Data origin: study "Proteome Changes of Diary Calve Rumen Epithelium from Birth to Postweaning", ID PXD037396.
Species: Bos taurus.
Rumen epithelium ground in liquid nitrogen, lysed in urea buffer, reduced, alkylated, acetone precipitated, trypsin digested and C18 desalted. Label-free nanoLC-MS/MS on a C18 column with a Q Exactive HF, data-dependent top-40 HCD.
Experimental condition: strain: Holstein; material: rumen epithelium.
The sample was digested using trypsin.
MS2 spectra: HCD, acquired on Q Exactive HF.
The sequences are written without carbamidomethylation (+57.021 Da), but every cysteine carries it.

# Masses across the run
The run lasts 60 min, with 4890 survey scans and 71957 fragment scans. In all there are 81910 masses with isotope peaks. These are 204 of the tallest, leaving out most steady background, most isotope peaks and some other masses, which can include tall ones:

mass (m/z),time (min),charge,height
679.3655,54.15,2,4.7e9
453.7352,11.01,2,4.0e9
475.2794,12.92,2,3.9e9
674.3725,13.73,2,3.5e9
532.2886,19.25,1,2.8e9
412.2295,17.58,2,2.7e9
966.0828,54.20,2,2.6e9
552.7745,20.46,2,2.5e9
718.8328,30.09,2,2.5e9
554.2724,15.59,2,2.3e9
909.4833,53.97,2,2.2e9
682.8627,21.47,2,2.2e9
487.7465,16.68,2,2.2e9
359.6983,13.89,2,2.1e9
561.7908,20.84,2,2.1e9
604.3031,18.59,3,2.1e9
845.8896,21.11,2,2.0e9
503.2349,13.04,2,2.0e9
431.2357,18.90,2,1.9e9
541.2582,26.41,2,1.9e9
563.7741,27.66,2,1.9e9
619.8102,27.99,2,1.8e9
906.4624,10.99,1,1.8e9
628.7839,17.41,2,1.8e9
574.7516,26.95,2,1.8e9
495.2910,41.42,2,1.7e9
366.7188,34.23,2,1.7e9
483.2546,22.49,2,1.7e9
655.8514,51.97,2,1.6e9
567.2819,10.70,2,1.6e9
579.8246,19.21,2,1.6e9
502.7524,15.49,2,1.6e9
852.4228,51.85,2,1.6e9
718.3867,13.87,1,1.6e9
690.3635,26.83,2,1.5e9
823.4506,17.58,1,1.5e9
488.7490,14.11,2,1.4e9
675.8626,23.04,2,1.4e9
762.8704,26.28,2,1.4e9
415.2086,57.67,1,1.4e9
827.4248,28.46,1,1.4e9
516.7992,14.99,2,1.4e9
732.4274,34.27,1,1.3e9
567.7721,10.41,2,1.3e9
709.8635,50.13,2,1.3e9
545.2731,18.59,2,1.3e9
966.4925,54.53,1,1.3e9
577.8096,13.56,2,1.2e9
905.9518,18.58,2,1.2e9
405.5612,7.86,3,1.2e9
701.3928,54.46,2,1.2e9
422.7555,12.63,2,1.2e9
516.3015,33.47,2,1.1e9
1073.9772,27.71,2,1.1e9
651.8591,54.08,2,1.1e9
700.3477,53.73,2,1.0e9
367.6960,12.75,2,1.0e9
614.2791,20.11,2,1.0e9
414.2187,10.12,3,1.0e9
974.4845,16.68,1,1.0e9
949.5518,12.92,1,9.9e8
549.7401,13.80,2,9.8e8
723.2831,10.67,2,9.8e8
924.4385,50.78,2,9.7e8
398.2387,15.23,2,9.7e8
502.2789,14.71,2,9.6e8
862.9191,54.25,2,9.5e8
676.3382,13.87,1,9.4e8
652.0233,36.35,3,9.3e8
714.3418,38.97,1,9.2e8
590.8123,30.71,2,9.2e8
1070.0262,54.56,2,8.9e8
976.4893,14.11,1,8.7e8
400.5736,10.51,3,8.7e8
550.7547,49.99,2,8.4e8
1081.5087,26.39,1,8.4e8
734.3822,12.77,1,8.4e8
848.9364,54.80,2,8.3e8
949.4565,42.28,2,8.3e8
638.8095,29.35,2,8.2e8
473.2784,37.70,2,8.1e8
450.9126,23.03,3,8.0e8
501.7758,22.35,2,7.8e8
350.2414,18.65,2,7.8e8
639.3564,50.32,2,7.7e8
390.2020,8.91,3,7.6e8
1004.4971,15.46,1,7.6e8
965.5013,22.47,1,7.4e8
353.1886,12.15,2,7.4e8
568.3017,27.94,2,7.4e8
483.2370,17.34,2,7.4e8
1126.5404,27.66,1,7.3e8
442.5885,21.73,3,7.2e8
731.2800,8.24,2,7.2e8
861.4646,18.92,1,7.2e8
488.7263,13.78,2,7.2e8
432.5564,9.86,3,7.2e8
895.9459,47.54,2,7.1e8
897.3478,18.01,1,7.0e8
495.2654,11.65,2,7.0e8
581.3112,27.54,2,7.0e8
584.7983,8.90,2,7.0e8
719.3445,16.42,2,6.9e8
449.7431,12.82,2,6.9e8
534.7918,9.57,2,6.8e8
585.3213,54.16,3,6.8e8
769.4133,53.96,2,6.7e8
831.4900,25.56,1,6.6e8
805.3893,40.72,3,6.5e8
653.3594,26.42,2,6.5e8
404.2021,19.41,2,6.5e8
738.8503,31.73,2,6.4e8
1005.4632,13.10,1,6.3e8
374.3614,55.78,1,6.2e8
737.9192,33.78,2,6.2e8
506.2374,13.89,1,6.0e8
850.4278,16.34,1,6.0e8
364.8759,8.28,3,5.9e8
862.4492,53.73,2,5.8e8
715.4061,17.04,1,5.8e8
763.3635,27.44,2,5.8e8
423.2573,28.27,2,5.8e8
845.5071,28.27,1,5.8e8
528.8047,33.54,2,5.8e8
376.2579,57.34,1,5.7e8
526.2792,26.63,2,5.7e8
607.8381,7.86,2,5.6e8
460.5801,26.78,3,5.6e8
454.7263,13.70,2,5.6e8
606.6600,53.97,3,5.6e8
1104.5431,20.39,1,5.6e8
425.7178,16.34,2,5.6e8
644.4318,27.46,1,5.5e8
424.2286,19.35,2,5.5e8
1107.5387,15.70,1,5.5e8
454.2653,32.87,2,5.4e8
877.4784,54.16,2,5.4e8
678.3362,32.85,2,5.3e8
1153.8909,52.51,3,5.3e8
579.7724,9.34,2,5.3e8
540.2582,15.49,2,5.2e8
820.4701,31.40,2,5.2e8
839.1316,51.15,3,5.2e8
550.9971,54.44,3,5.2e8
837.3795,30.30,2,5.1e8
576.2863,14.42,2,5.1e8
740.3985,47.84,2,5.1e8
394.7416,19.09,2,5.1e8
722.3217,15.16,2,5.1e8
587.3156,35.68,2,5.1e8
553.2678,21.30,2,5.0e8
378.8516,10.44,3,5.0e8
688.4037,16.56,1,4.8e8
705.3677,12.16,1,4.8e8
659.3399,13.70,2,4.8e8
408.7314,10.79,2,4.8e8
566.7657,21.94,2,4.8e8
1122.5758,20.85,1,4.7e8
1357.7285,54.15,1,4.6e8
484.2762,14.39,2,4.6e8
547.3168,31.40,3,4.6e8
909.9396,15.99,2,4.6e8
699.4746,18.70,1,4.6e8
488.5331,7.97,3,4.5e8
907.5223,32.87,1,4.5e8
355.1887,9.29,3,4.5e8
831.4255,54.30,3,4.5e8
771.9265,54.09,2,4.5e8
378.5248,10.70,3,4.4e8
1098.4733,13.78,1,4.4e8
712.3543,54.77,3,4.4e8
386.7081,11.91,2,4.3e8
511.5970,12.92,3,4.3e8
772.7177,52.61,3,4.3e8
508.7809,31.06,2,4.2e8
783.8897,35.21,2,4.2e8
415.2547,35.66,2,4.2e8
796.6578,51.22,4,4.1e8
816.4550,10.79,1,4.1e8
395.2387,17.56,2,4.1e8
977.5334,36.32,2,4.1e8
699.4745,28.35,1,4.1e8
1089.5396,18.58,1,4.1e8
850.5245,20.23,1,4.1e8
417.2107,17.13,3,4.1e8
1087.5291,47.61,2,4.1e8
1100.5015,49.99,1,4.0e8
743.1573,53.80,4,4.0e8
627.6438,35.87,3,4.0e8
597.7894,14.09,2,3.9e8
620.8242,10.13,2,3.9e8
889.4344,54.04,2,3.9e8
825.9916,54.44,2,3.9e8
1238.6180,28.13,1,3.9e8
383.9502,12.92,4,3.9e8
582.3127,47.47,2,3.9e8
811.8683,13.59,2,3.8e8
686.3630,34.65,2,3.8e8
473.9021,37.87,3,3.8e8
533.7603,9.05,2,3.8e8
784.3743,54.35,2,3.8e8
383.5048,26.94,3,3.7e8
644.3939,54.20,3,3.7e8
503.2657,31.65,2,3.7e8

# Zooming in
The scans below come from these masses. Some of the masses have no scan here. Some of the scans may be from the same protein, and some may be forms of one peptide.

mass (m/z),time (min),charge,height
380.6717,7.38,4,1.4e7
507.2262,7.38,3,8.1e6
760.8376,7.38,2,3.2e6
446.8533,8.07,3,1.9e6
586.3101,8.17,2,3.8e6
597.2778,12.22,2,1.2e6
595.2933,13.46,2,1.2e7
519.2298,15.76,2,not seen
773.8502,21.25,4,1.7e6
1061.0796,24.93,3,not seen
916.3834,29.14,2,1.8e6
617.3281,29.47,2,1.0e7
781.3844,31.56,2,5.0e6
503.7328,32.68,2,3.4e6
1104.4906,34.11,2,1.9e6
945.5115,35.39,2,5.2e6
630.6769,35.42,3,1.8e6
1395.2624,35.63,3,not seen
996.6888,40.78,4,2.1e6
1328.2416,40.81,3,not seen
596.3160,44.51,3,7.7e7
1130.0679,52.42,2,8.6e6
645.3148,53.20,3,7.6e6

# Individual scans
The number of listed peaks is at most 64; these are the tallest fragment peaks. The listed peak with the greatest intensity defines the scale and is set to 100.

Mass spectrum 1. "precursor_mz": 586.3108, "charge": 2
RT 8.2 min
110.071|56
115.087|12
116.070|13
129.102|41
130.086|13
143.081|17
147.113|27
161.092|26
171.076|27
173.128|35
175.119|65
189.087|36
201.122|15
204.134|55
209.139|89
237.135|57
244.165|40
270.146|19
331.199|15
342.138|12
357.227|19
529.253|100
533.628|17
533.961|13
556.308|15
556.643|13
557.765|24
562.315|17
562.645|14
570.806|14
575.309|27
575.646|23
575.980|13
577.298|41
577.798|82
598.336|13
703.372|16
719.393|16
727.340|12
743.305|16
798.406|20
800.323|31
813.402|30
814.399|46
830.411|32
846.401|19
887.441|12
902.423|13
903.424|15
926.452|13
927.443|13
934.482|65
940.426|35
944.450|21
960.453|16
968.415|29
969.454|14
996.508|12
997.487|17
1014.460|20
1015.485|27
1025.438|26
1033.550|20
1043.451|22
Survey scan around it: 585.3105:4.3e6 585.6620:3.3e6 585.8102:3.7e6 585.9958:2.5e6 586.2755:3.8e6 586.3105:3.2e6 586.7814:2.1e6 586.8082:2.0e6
Assignments: y1+ +K at 147.113; y2+ +P at 244.165; y3+ +S at 331.199; y9+ at 934.482; y10+ +V at 1033.550; b2+ +HV at 237.135; b7+ at 727.340; b9+ +LS at 927.443; y1-H2O+ at 129.102; y1-NH3+ at 130.086; a2+ at 209.139; p-NH3++ at 577.298; H immonium at 110.071; p-NH3++ isotope at 577.798
Candidates:
* HVTSSSQLSPK selected as M+1 (confidence 0.85)
* RLQAEAEQAR (confidence 0.10)
Different peptides fit this precursor.

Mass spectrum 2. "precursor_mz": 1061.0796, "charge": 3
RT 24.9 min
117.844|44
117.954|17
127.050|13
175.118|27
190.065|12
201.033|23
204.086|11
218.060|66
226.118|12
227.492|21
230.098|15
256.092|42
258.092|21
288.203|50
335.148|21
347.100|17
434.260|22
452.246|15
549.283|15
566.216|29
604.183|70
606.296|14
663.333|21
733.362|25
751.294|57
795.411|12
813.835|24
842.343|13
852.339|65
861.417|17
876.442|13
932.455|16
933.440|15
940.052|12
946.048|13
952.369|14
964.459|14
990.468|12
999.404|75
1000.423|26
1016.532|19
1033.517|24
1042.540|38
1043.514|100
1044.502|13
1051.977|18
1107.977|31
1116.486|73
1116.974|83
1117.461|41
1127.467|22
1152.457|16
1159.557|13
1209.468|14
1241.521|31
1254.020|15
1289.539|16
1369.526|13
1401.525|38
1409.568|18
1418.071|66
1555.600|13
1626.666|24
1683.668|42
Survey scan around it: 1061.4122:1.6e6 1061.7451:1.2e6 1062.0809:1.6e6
Assignments: y1+ +R at 175.118; y2+ +C at 335.148; y4+ +CA at 566.216; y6+ +GQ at 751.294; y7+ +T at 852.339; y8+ +F at 999.404; y9+ +Q at 1127.467; y10+ +N at 1241.521; y11+ +C at 1401.525; y13+ +PQ at 1626.666; y13++ at 813.835; y14+ +G at 1683.668; y14++ at 842.343; y19++ at 1116.486; y21++ +CD at 1254.020; y22++ +A at 1289.539; y23++ +C at 1369.526; y24++ +P at 1418.071; b2+ +GC at 218.060; b3+ +E at 347.100; b5+ +PC at 604.183; b14+ at 1555.600; y19-NH3++ at 1107.977; y24-NH3++ at 1409.568; a2+ at 190.065; PQ internal at 226.118; PC internal at 258.092; PHNSLG internal at 606.296
Candidates:
* GCEPCACDPHNSLGPQCNQFTGQCACR (confidence 0.99)

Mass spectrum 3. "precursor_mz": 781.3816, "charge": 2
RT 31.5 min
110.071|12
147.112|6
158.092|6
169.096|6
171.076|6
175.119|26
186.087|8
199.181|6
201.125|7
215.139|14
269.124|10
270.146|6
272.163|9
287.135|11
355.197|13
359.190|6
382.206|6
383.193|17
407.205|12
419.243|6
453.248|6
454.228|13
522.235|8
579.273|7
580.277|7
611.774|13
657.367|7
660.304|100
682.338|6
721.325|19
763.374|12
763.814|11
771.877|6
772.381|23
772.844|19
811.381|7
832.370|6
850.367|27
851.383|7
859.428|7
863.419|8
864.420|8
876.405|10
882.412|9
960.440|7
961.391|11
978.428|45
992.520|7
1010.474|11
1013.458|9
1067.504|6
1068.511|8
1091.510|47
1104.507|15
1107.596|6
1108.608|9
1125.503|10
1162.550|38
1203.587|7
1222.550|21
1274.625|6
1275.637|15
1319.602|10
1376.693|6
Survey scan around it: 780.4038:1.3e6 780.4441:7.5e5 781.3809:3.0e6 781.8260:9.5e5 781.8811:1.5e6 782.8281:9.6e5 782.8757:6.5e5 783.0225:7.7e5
Assignments: y1+ +R at 175.119; y3+ +TM at 407.205; y4+ +D at 522.235; y6+ +AQ at 721.325; y7+ +E at 850.367; y8+ +Q at 978.428; y9+ +L at 1091.510; y10+ +A at 1162.550; y11+ +L at 1275.637; y12+ +T at 1376.693; b2+ +QG at 186.087; b3+ +T at 287.135; y7-H2O+ at 832.370; y8-NH3+ at 961.391; b3-H2O+ at 269.124; b4-H2O+ at 382.206; b4-NH3+ at 383.193; b5-H2O+ at 453.248; b5-NH3+ at 454.228; a2+ at 158.092; p-H2O++ at 772.381; TL internal at 215.139
Candidates:
* QGTLALQEAQDTMR (confidence 0.99)
Probable second peptide in the scan: ELPPDQAEYCIAR (2+, m/z 781.37): y5+ at 682.338; y6+ at 811.381; y7+ at 882.412; y8+ at 1010.474; y9+ at 1125.503; y10+ at 1222.550; y11+ at 1319.602

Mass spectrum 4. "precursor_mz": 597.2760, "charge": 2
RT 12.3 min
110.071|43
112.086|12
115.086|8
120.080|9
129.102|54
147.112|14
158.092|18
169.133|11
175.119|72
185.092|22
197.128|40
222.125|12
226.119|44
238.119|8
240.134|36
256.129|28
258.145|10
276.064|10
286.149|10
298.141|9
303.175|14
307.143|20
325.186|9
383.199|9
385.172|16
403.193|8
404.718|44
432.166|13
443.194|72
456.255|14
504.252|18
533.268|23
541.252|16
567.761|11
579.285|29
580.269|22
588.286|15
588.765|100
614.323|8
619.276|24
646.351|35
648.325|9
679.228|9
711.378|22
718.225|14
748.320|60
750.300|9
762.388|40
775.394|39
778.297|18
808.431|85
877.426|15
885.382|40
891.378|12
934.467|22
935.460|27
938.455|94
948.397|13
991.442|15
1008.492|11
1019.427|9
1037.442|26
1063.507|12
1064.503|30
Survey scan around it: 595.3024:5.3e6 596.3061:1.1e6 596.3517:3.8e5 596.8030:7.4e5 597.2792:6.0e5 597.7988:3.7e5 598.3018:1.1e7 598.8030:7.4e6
Assignments: y1+ +R at 175.119; y3+ +GA at 303.175; y7+ at 762.388; y8+ +D at 877.426; y9+ +C at 1037.442; b3+ +RCD at 432.166; b5+ +CS at 679.228; b6+ +V at 778.297; b7+ +L at 891.378; b8+ +G at 948.397; b9+ +A at 1019.427; y1-NH3+ at 158.092; y3-NH3+ at 286.149; a6+ at 750.300; a9+ at 991.442; p-NH3++ at 588.765; R-NH3 immonium at 112.086
Candidates:
* RCDCSVLGAR (confidence 0.99)

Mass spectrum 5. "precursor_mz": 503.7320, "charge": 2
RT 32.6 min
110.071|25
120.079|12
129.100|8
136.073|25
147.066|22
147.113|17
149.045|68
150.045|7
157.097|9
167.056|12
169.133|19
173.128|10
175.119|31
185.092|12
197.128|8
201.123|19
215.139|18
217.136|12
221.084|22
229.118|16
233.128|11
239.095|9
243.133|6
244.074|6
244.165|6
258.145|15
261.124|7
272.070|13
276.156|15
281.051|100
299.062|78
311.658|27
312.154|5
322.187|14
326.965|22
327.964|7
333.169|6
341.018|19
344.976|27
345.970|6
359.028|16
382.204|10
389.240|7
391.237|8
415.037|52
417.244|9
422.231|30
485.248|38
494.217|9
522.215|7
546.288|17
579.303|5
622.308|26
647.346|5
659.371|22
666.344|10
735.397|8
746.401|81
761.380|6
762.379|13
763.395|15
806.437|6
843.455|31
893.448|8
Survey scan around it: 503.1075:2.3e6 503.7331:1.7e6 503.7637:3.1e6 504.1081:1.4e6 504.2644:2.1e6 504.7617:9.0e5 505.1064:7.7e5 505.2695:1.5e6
Assignments: y1+ +R at 175.119; y2+ +F at 322.187; y3+ +Y at 485.248; y4+ +H at 622.308; y4++ at 311.658; y5+ +L at 735.397; b2+ +CQ(-nh3) at 272.070; b4+ +LH at 522.215; a2+ at 244.074; a4+ at 494.217; H immonium at 110.071; F immonium at 120.079; Y immonium at 136.073
Candidates:
* CQ(-nh3)LHYFR (confidence 0.90)

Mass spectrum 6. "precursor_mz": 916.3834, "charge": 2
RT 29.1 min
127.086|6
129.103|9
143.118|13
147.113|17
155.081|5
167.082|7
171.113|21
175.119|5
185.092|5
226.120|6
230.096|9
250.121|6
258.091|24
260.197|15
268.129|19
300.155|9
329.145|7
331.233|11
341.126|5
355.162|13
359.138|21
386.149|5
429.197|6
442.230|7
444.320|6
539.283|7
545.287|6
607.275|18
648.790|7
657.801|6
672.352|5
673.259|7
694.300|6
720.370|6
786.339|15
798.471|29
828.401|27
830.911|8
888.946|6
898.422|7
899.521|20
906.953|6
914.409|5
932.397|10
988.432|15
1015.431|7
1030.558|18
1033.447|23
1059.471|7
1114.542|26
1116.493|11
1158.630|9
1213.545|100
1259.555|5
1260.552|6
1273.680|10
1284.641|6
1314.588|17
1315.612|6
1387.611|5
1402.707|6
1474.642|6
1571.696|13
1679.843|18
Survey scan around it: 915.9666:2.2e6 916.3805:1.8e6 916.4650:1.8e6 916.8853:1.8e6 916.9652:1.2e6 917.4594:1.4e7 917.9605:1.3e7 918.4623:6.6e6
Assignments: y1+ +R at 175.119; y4+ +LCP at 545.287; y7+ +PGE at 828.401; y8+ +C at 988.432; y9+ +A at 1059.471; y10+ +G at 1116.493; y11+ +P at 1213.545; y11++ at 607.275; y12+ +T at 1314.588; y12++ at 657.801; y14++ +PC at 786.339; y12-H2O++ at 648.790; PGA internal at 226.120; PCT-H2O internal at 341.126; PCT internal at 359.138; PGAC internal at 386.149
Candidates:
* EMPCTPGACPGELCPR (confidence 0.99)
Probable second peptide in the scan: AVEEEDKMTPEQLAIK (2+, m/z 915.96): y1+ at 147.113; b2+ at 171.113; y2+ at 260.197; b3+ at 300.155; y3+ at 331.233; b4+ at 429.197; y4+ at 444.320; y7+ at 798.471; y8+ at 899.521; b8+ at 932.397; y9+ at 1030.558; b9+ at 1033.447; y11+ at 1273.680; b12+ at 1387.611

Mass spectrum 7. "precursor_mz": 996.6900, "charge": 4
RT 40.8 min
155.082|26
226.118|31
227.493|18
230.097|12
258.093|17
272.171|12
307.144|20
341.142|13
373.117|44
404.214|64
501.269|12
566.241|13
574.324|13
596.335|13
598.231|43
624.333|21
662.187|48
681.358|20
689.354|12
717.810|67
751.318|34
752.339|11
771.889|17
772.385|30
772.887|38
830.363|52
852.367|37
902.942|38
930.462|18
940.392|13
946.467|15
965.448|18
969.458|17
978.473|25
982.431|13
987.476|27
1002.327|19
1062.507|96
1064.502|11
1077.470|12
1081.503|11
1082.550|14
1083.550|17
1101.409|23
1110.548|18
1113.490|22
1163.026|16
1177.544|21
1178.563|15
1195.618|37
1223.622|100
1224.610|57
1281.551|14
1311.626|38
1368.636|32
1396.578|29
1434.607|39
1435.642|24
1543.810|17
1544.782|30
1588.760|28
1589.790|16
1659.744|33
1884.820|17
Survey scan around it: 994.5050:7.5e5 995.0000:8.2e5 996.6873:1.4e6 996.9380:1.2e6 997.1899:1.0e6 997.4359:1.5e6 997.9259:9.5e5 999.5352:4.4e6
Assignments: y2+ +CK at 307.144; y4+ +CV at 566.241; y6+ +GQ at 751.318; y7+ +T at 852.367; y8+ +L at 965.448; y9+ +P at 1062.507; y10+ +D at 1177.544; y12+ +PC at 1434.607; y12++ at 717.810; y15+ +PGA at 1659.744; y15++ at 830.363; b10+ at 1110.548; b11+ +I at 1223.622; b16+ at 1884.820; b19++ +PDG at 1077.470; b17-H2O++ at 982.431; a11+ at 1195.618; PGA internal at 226.118; CDP internal at 373.117; PGAPCD internal at 598.231; PCECD internal at 662.187
Candidates:
* RPGAPIQETCIPCECDPDGAVPGAPCDPLTGQCVCK selected as M+1 (confidence 0.90)

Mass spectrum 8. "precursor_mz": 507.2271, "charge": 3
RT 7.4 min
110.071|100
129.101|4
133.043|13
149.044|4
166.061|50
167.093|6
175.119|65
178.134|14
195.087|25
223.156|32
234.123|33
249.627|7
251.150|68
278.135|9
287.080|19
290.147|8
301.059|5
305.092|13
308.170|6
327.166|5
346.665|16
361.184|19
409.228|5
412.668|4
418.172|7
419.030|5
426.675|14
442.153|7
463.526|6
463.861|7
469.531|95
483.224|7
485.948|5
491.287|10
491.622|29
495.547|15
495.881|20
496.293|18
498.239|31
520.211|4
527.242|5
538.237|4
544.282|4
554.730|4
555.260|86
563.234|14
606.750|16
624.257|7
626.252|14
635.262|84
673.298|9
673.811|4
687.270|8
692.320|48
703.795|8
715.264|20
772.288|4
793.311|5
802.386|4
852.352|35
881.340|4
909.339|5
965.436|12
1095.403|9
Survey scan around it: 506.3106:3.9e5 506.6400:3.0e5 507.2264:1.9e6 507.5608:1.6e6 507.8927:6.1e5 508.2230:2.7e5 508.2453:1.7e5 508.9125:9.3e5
Assignments: y1+ +R at 175.119; y2+ +D at 290.147; y3+ +A at 361.184; y4+ +H at 498.239; y4++ at 249.627; y5+ +G at 555.260; y5++ at 278.135; y6+ +H at 692.320; y6++ at 346.665; y7+ +C at 852.352; y7++ at 426.675; y8+ +L at 965.436; y8++ at 483.224; y9++ +C at 563.234; y10++ +S at 606.750; y11++ +G at 635.262; y12++ +H at 703.795; y12+++ at 469.531; b2+ +LH at 251.150; b3+ +G at 308.170; y5-NH3+ at 538.237; y7-NH3++ at 418.172; y9-NH3++ at 554.730; y11-H2O++ at 626.252; a2+ at 223.156; HG-CO internal at 167.093; HG internal at 195.087; GSC-H2O internal at 287.080; GSC internal at 305.092; HGSC internal at 442.153; H immonium at 110.071; C(cam) immonium at 133.043
Candidates:
* LHGSCLCHGHADR (confidence 0.99)

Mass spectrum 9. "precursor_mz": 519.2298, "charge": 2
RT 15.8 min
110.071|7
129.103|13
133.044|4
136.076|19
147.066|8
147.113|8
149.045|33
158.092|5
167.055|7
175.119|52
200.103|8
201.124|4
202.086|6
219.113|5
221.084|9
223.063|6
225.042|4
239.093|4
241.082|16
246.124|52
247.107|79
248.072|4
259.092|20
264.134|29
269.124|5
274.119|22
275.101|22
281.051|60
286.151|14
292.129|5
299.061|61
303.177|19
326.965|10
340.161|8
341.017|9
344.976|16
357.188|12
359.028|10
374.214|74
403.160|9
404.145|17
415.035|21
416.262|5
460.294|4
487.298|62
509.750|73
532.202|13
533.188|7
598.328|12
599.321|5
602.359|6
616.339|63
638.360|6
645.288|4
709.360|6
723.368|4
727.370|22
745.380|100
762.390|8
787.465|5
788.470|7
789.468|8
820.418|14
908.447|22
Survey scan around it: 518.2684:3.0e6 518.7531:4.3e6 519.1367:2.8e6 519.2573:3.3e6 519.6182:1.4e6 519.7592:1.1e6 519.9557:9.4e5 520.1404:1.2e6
Against scan 4, this peptide measures about 156.09 Da lighter. Recurring here: scan 4's y1+, y3+ and y7+.
Assignments: y1+ +R at 175.119; y3+ +GA at 303.177; y4+ +L at 416.262; y6+ +SV at 602.359; y7+ +C at 762.390; y1-NH3+ at 158.092; y3-NH3+ at 286.151; a1+ at 133.044; a2+ at 248.072
Candidates:
* CDCSVLGAR (confidence 0.99)

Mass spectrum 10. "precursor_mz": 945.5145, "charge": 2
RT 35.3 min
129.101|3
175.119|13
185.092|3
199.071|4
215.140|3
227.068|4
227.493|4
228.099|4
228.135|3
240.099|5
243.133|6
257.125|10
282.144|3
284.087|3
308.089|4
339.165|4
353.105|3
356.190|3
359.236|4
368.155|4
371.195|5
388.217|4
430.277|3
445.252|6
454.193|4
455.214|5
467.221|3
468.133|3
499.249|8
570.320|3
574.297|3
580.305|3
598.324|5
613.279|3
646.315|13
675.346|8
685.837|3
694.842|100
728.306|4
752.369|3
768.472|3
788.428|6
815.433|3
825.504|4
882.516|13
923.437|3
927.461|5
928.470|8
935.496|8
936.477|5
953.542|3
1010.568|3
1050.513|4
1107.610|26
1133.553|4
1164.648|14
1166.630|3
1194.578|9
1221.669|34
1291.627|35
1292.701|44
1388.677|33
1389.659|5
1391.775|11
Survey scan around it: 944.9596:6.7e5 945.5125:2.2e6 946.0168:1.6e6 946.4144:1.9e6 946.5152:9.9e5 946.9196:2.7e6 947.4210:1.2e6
Assignments: y1+ +R at 175.119; y3+ +AL at 359.236; y4+ +A at 430.277; y7+ +PQL at 768.472; y8+ +G at 825.504; y9+ +G at 882.516; y10+ +A at 953.542; y11+ +G at 1010.568; y12+ +P at 1107.610; y13+ +G at 1164.648; y14+ +G at 1221.669; y15+ +A at 1292.701; y16+ +V at 1391.775; b2+ +LE at 243.133; b3+ +Q at 371.195; b4+ +Q at 499.249; b5+ +V at 598.324; b5-H2O+ at 580.305; a2+ at 215.140; VAG internal at 228.135; QQV internal at 356.190
Candidates:
* LEQQVAGGPGAGGPQLAALR (confidence 0.99)

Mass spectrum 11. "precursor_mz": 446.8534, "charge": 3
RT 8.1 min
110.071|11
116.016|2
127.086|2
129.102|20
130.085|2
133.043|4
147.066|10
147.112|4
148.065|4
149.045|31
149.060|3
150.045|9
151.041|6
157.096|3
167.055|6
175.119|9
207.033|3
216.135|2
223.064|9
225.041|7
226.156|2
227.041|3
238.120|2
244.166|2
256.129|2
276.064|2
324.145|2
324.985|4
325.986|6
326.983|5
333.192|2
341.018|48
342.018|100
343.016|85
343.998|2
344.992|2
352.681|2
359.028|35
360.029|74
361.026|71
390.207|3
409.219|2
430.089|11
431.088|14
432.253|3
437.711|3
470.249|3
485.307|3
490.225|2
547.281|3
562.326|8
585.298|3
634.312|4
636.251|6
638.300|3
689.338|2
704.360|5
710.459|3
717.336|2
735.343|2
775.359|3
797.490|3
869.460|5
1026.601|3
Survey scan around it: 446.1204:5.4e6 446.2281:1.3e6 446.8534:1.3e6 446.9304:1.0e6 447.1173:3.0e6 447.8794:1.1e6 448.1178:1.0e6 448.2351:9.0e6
Assignments: y1+ +K at 147.112; y2+ +W at 333.192; y3+ +H at 470.249; y5+ +PH at 704.360; y5++ at 352.681; b2+ +CD at 276.064; y1-H2O+ at 129.102; y1-NH3+ at 130.085; a1+ at 133.043; H immonium at 110.071
Candidates:
* CDQCAPHHWK (confidence 0.90)

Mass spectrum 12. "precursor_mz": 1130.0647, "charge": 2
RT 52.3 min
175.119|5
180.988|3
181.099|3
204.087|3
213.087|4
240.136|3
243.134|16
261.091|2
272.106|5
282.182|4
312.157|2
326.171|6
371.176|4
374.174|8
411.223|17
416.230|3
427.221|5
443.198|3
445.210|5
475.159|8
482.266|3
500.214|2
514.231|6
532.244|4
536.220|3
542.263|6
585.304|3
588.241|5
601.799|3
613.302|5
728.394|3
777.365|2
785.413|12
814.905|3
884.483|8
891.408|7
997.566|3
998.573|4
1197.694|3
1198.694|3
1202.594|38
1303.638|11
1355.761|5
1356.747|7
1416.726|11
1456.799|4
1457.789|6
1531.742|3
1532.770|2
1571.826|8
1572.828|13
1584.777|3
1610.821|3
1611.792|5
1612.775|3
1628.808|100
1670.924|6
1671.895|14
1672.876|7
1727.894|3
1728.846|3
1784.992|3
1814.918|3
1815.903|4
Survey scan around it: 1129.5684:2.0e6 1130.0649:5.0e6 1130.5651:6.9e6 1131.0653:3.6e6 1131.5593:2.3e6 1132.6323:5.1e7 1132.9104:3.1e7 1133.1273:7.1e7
Assignments: y1+ +R at 175.119; y5+ at 536.220; y7+ +QL at 777.365; y8+ +N at 891.408; y11+ +PTI at 1202.594; y11++ at 601.799; y12+ +T at 1303.638; y13+ +L at 1416.726; y14+ +D at 1531.742; y15+ +P at 1628.808; y15++ at 814.905; y16+ +V at 1727.894; y17+ +S at 1814.918; b2+ +LE at 243.134; b3+ +M at 374.174; b4+ +A at 445.210; b5+ +S at 532.244; b15+ at 1610.821; y15-NH3+ at 1611.792; b5-H2O+ at 514.231; b6-H2O+ at 613.302; PD internal at 213.087; EM internal at 261.091; VPD internal at 312.157; PDL internal at 326.171; PDLT internal at 427.221
Candidates:
* LEMASVPDLTPTINQLCGGSR (confidence 0.99)

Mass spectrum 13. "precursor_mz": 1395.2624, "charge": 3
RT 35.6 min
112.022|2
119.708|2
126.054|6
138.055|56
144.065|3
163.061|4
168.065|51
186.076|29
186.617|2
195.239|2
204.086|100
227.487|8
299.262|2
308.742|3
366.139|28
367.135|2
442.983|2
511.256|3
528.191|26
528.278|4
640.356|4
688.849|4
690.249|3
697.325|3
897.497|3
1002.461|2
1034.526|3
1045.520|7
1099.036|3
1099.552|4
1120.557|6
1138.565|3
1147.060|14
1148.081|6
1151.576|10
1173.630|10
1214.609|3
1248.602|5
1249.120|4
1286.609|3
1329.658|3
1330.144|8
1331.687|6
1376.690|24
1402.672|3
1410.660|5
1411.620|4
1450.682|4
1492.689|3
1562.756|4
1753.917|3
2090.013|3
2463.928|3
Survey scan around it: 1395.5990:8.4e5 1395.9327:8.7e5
Assignments: y6+ at 640.356; y11+ at 1151.576; y13+ +PQ at 1376.690; y13++ at 688.849; y14+ +W at 1562.756; b6+ at 528.278; b14+ at 1450.682; b6-NH3+ at 511.256; b7-NH3+ at 697.325; oxonium HexNAc fragment at 138.055; oxonium HexNAc fragment at 144.065; oxonium HexNAc-2H2O at 168.065; oxonium HexNAc-H2O at 186.076; oxonium HexNAc at 204.086; oxonium HexHexNAc at 366.139; oxonium Hex2HexNAc at 528.191; Y0++ at 1045.520; Y1++ at 1147.060; Y2++ at 1248.602; Y4++ at 1410.660; Y0+ at 2090.013
Candidates:
* NASAALWPQPGLEDHGLASR carrying about 2093 Da of N-glycan of unsettled composition, taking the precursor as the M+1 isotope peak (confidence 0.90)

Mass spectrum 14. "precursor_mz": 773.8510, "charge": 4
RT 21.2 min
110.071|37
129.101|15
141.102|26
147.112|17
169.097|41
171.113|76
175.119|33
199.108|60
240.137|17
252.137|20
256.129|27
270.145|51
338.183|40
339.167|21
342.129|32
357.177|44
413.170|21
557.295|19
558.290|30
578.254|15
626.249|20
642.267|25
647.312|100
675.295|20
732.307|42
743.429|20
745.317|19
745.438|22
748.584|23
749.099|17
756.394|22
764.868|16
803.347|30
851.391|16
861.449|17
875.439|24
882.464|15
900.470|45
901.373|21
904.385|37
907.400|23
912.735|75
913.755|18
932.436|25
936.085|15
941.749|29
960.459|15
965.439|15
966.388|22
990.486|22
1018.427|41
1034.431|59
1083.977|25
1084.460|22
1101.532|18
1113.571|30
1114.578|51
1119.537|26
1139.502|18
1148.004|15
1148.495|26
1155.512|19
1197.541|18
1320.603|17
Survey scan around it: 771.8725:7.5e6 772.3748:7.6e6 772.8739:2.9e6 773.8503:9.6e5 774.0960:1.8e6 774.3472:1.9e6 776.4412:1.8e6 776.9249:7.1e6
Assignments: y1+ +R at 175.119; y5+ at 675.295; y6+ +G at 732.307; y7+ +A at 803.347; y8+ +T at 904.385; y9+ +N at 1018.427; y10+ +H at 1155.512; y10++ at 578.254; y15++ at 901.373; y17++ +HE at 1034.431; y18++ +V at 1083.977; y19++ +Q at 1148.004; y20++ +V at 1197.541; y22+++ +SA at 851.391; y24+++ +PS at 912.735; y25+++ +S at 941.749; y26+++ +A at 965.439; y27++++ +P at 748.584; b2+ +TP at 199.108; b3+ +A at 270.145; b4+ +S at 357.177; y19-NH3++ at 1139.502; b3-H2O+ at 252.137; b4-H2O+ at 339.167; b18-H2O++ at 960.459; a2+ at 171.113; PA-CO internal at 141.102; PA internal at 169.097; PAS internal at 256.129; H immonium at 110.071
Candidates:
* TPASPSSAVQVHEVCVCQHNTAGPNCER (confidence 0.99)

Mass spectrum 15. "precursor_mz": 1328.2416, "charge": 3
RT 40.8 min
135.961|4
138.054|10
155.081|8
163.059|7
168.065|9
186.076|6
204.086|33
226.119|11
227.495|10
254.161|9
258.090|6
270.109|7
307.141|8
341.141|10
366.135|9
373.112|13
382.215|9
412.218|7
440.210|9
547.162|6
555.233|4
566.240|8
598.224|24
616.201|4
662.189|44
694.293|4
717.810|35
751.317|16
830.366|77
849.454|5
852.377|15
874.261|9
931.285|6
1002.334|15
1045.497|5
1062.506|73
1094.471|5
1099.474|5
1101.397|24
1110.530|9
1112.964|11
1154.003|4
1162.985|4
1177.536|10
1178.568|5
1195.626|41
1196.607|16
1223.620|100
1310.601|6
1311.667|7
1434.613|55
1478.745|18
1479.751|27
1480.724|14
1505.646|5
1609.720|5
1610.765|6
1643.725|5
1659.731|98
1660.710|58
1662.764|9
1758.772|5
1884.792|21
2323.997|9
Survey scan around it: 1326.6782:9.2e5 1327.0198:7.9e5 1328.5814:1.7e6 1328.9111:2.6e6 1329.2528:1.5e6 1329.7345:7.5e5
Assignments: y2+ +CK at 307.141; y4+ +CV at 566.240; y5+ +Q at 694.293; y6+ +G at 751.317; y7+ +T at 852.377; y9+ +PL at 1062.506; y10+ +D at 1177.536; y12+ +PC at 1434.613; y12++ at 717.810; y13+ +A at 1505.646; y15+ +PG at 1659.731; y15++ at 830.366; y16+ +V at 1758.772; b2+ +RP at 254.161; b4+ +GA at 382.215; b8+ at 849.454; b10+ +TC at 1110.530; b11+ +I at 1223.620; b13+ +PC at 1480.724; b14+ +E at 1609.720; b16+ +CD at 1884.792; b20++ at 1112.964; b21+ +V at 2323.997; y9-NH3+ at 1045.497; b21-NH3++ at 1154.003; a11+ at 1195.626; PG internal at 155.081; PGA internal at 226.119; PC internal at 258.090; PDG internal at 270.109; PDGAV internal at 440.210; PCEC internal at 547.162; PGAPCD internal at 598.224; PCECD internal at 662.189
Candidates:
* RPGAPIQETCIPCECDPDGAVPGAPCDPLTGQCVCK (confidence 0.99)

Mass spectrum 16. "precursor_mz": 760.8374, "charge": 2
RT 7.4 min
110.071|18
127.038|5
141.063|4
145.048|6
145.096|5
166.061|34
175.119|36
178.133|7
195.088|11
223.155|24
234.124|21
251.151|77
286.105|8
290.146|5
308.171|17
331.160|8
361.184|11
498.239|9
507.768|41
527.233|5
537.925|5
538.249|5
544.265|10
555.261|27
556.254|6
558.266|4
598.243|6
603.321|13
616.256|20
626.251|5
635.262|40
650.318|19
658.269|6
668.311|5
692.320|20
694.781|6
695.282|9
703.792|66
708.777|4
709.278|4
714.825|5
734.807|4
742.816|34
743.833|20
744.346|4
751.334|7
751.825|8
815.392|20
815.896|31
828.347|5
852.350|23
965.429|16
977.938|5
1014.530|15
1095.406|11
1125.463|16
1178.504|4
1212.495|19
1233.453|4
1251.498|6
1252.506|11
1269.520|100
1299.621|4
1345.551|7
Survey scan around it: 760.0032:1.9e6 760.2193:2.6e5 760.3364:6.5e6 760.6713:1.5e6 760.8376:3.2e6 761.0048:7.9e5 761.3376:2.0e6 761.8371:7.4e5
Assignments: y1+ +R at 175.119; y2+ +D at 290.146; y3+ +A at 361.184; y4+ +H at 498.239; y5+ +G at 555.261; y6+ +H at 692.320; y7+ +C at 852.350; y8+ +L at 965.429; y9+ +C at 1125.463; y10+ +S at 1212.495; y11+ +G at 1269.520; y11++ at 635.262; y12++ +H at 703.792; b2+ +LH at 251.151; b3+ +G at 308.171; b6+ +SCL at 668.311; b7+ +C at 828.347; b12+ at 1345.551; y10-NH3++ at 598.243; y11-H2O+ at 1251.498; y11-H2O++ at 626.251; y12-H2O++ at 694.781; y12-NH3++ at 695.282; a2+ at 223.155; p-H2O++ at 751.334; p-NH3++ at 751.825; HG internal at 195.088; H immonium at 110.071; y11-H2O+ isotope at 1252.506
Candidates:
* LHGSCLCHGHADR selected as M+1 (confidence 0.99)

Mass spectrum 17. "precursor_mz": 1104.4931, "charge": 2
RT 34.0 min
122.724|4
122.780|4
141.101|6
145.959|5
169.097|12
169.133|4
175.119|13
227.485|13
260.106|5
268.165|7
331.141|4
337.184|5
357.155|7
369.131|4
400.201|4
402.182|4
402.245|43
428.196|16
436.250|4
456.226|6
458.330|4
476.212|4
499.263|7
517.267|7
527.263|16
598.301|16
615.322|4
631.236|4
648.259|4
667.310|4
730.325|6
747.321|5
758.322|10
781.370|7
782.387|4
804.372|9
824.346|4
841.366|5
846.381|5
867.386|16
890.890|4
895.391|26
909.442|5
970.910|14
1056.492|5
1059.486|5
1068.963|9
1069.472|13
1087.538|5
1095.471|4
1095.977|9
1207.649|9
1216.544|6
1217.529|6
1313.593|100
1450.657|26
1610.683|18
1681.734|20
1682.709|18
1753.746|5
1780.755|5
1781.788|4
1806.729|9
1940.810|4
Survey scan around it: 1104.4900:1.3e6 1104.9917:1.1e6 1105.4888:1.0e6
Assignments: y1+ +R at 175.119; y4+ +GGL at 402.245; y5+ +D at 517.267; y7+ +TY at 781.370; y8+ +Q at 909.442; y9+ +F at 1056.492; y10+ +C at 1216.544; y11+ +P at 1313.593; y12+ +H at 1450.657; y13+ +C at 1610.683; y14+ +A at 1681.734; y14++ at 841.366; y15+ +V at 1780.755; y15++ at 890.890; y16+ +C at 1940.810; y16++ at 970.910; y18++ +PV at 1068.963; b2+ +AP at 169.097; b3+ +V at 268.165; b4+ +C at 428.196; b5+ +V at 527.263; b6+ +A at 598.301; b7+ +C at 758.322; b8+ +H at 895.391; b15+ at 1806.729; y5-H2O+ at 499.263; a2+ at 141.101; a4+ at 400.201; p-H2O++ at 1095.471; p-NH3++ at 1095.977; VC internal at 260.106; CVA internal at 331.141; ACH internal at 369.131; PVCV internal at 456.226; y18++ isotope at 1069.472
Candidates:
* APVCVACHPCFQTYDGGLR (confidence 0.99)

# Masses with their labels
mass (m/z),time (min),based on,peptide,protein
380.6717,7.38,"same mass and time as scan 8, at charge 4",LHGSCLCHGHADR,LAMB3
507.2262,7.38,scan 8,LHGSCLCHGHADR,LAMB3
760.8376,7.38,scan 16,LHGSCLCHGHADR selected as M+1,LAMB3
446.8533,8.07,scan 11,CDQCAPHHWK,LAMB3
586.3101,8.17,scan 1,HVTSSSQLSPK selected as M+1,-
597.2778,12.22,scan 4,RCDCSVLGAR,LAMB3
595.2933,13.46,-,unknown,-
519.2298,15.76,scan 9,CDCSVLGAR,LAMB3
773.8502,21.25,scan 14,TPASPSSAVQVHEVCVCQHNTAGPNCER,LAMB3
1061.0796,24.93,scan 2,GCEPCACDPHNSLGPQCNQFTGQCACR,LAMB3
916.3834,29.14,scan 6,EMPCTPGACPGELCPR,LAMB3
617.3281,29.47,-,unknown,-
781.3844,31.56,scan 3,QGTLALQEAQDTMR,LAMB3
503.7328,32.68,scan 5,CQ(-nh3)LHYFR,LAMB3
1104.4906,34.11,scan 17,APVCVACHPCFQTYDGGLR,LAMB3
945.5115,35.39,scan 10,LEQQVAGGPGAGGPQLAALR,LAMB3
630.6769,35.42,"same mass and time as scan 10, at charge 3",LEQQVAGGPGAGGPQLAALR,LAMB3
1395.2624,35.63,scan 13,"NASAALWPQPGLEDHGLASR plus an N-glycan near 2093 Da; its composition is open, taking the precursor as the M+1 isotope peak",LAMB3
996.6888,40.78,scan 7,RPGAPIQETCIPCECDPDGAVPGAPCDPLTGQCVCK selected as M+1,LAMB3
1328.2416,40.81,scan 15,RPGAPIQETCIPCECDPDGAVPGAPCDPLTGQCVCK,LAMB3
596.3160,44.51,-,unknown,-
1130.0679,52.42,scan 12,LEMASVPDLTPTINQLCGGSR,LAMB3
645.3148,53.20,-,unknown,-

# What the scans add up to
- Scans 2, 3, 4, 5, 6, 7, 8, 9, 10, 11, 12, 13, 14, 15, 16 and 17: 14 peptides of Laminin subunit beta 3 (LAMB3, F1MMK1). These scans cover residues 246-258, 265-292, 358-364, 367-402, 430-439, 462-471, 477-503, 575-593, 604-623, 752-808 and 989-1002 of its 1172 residues.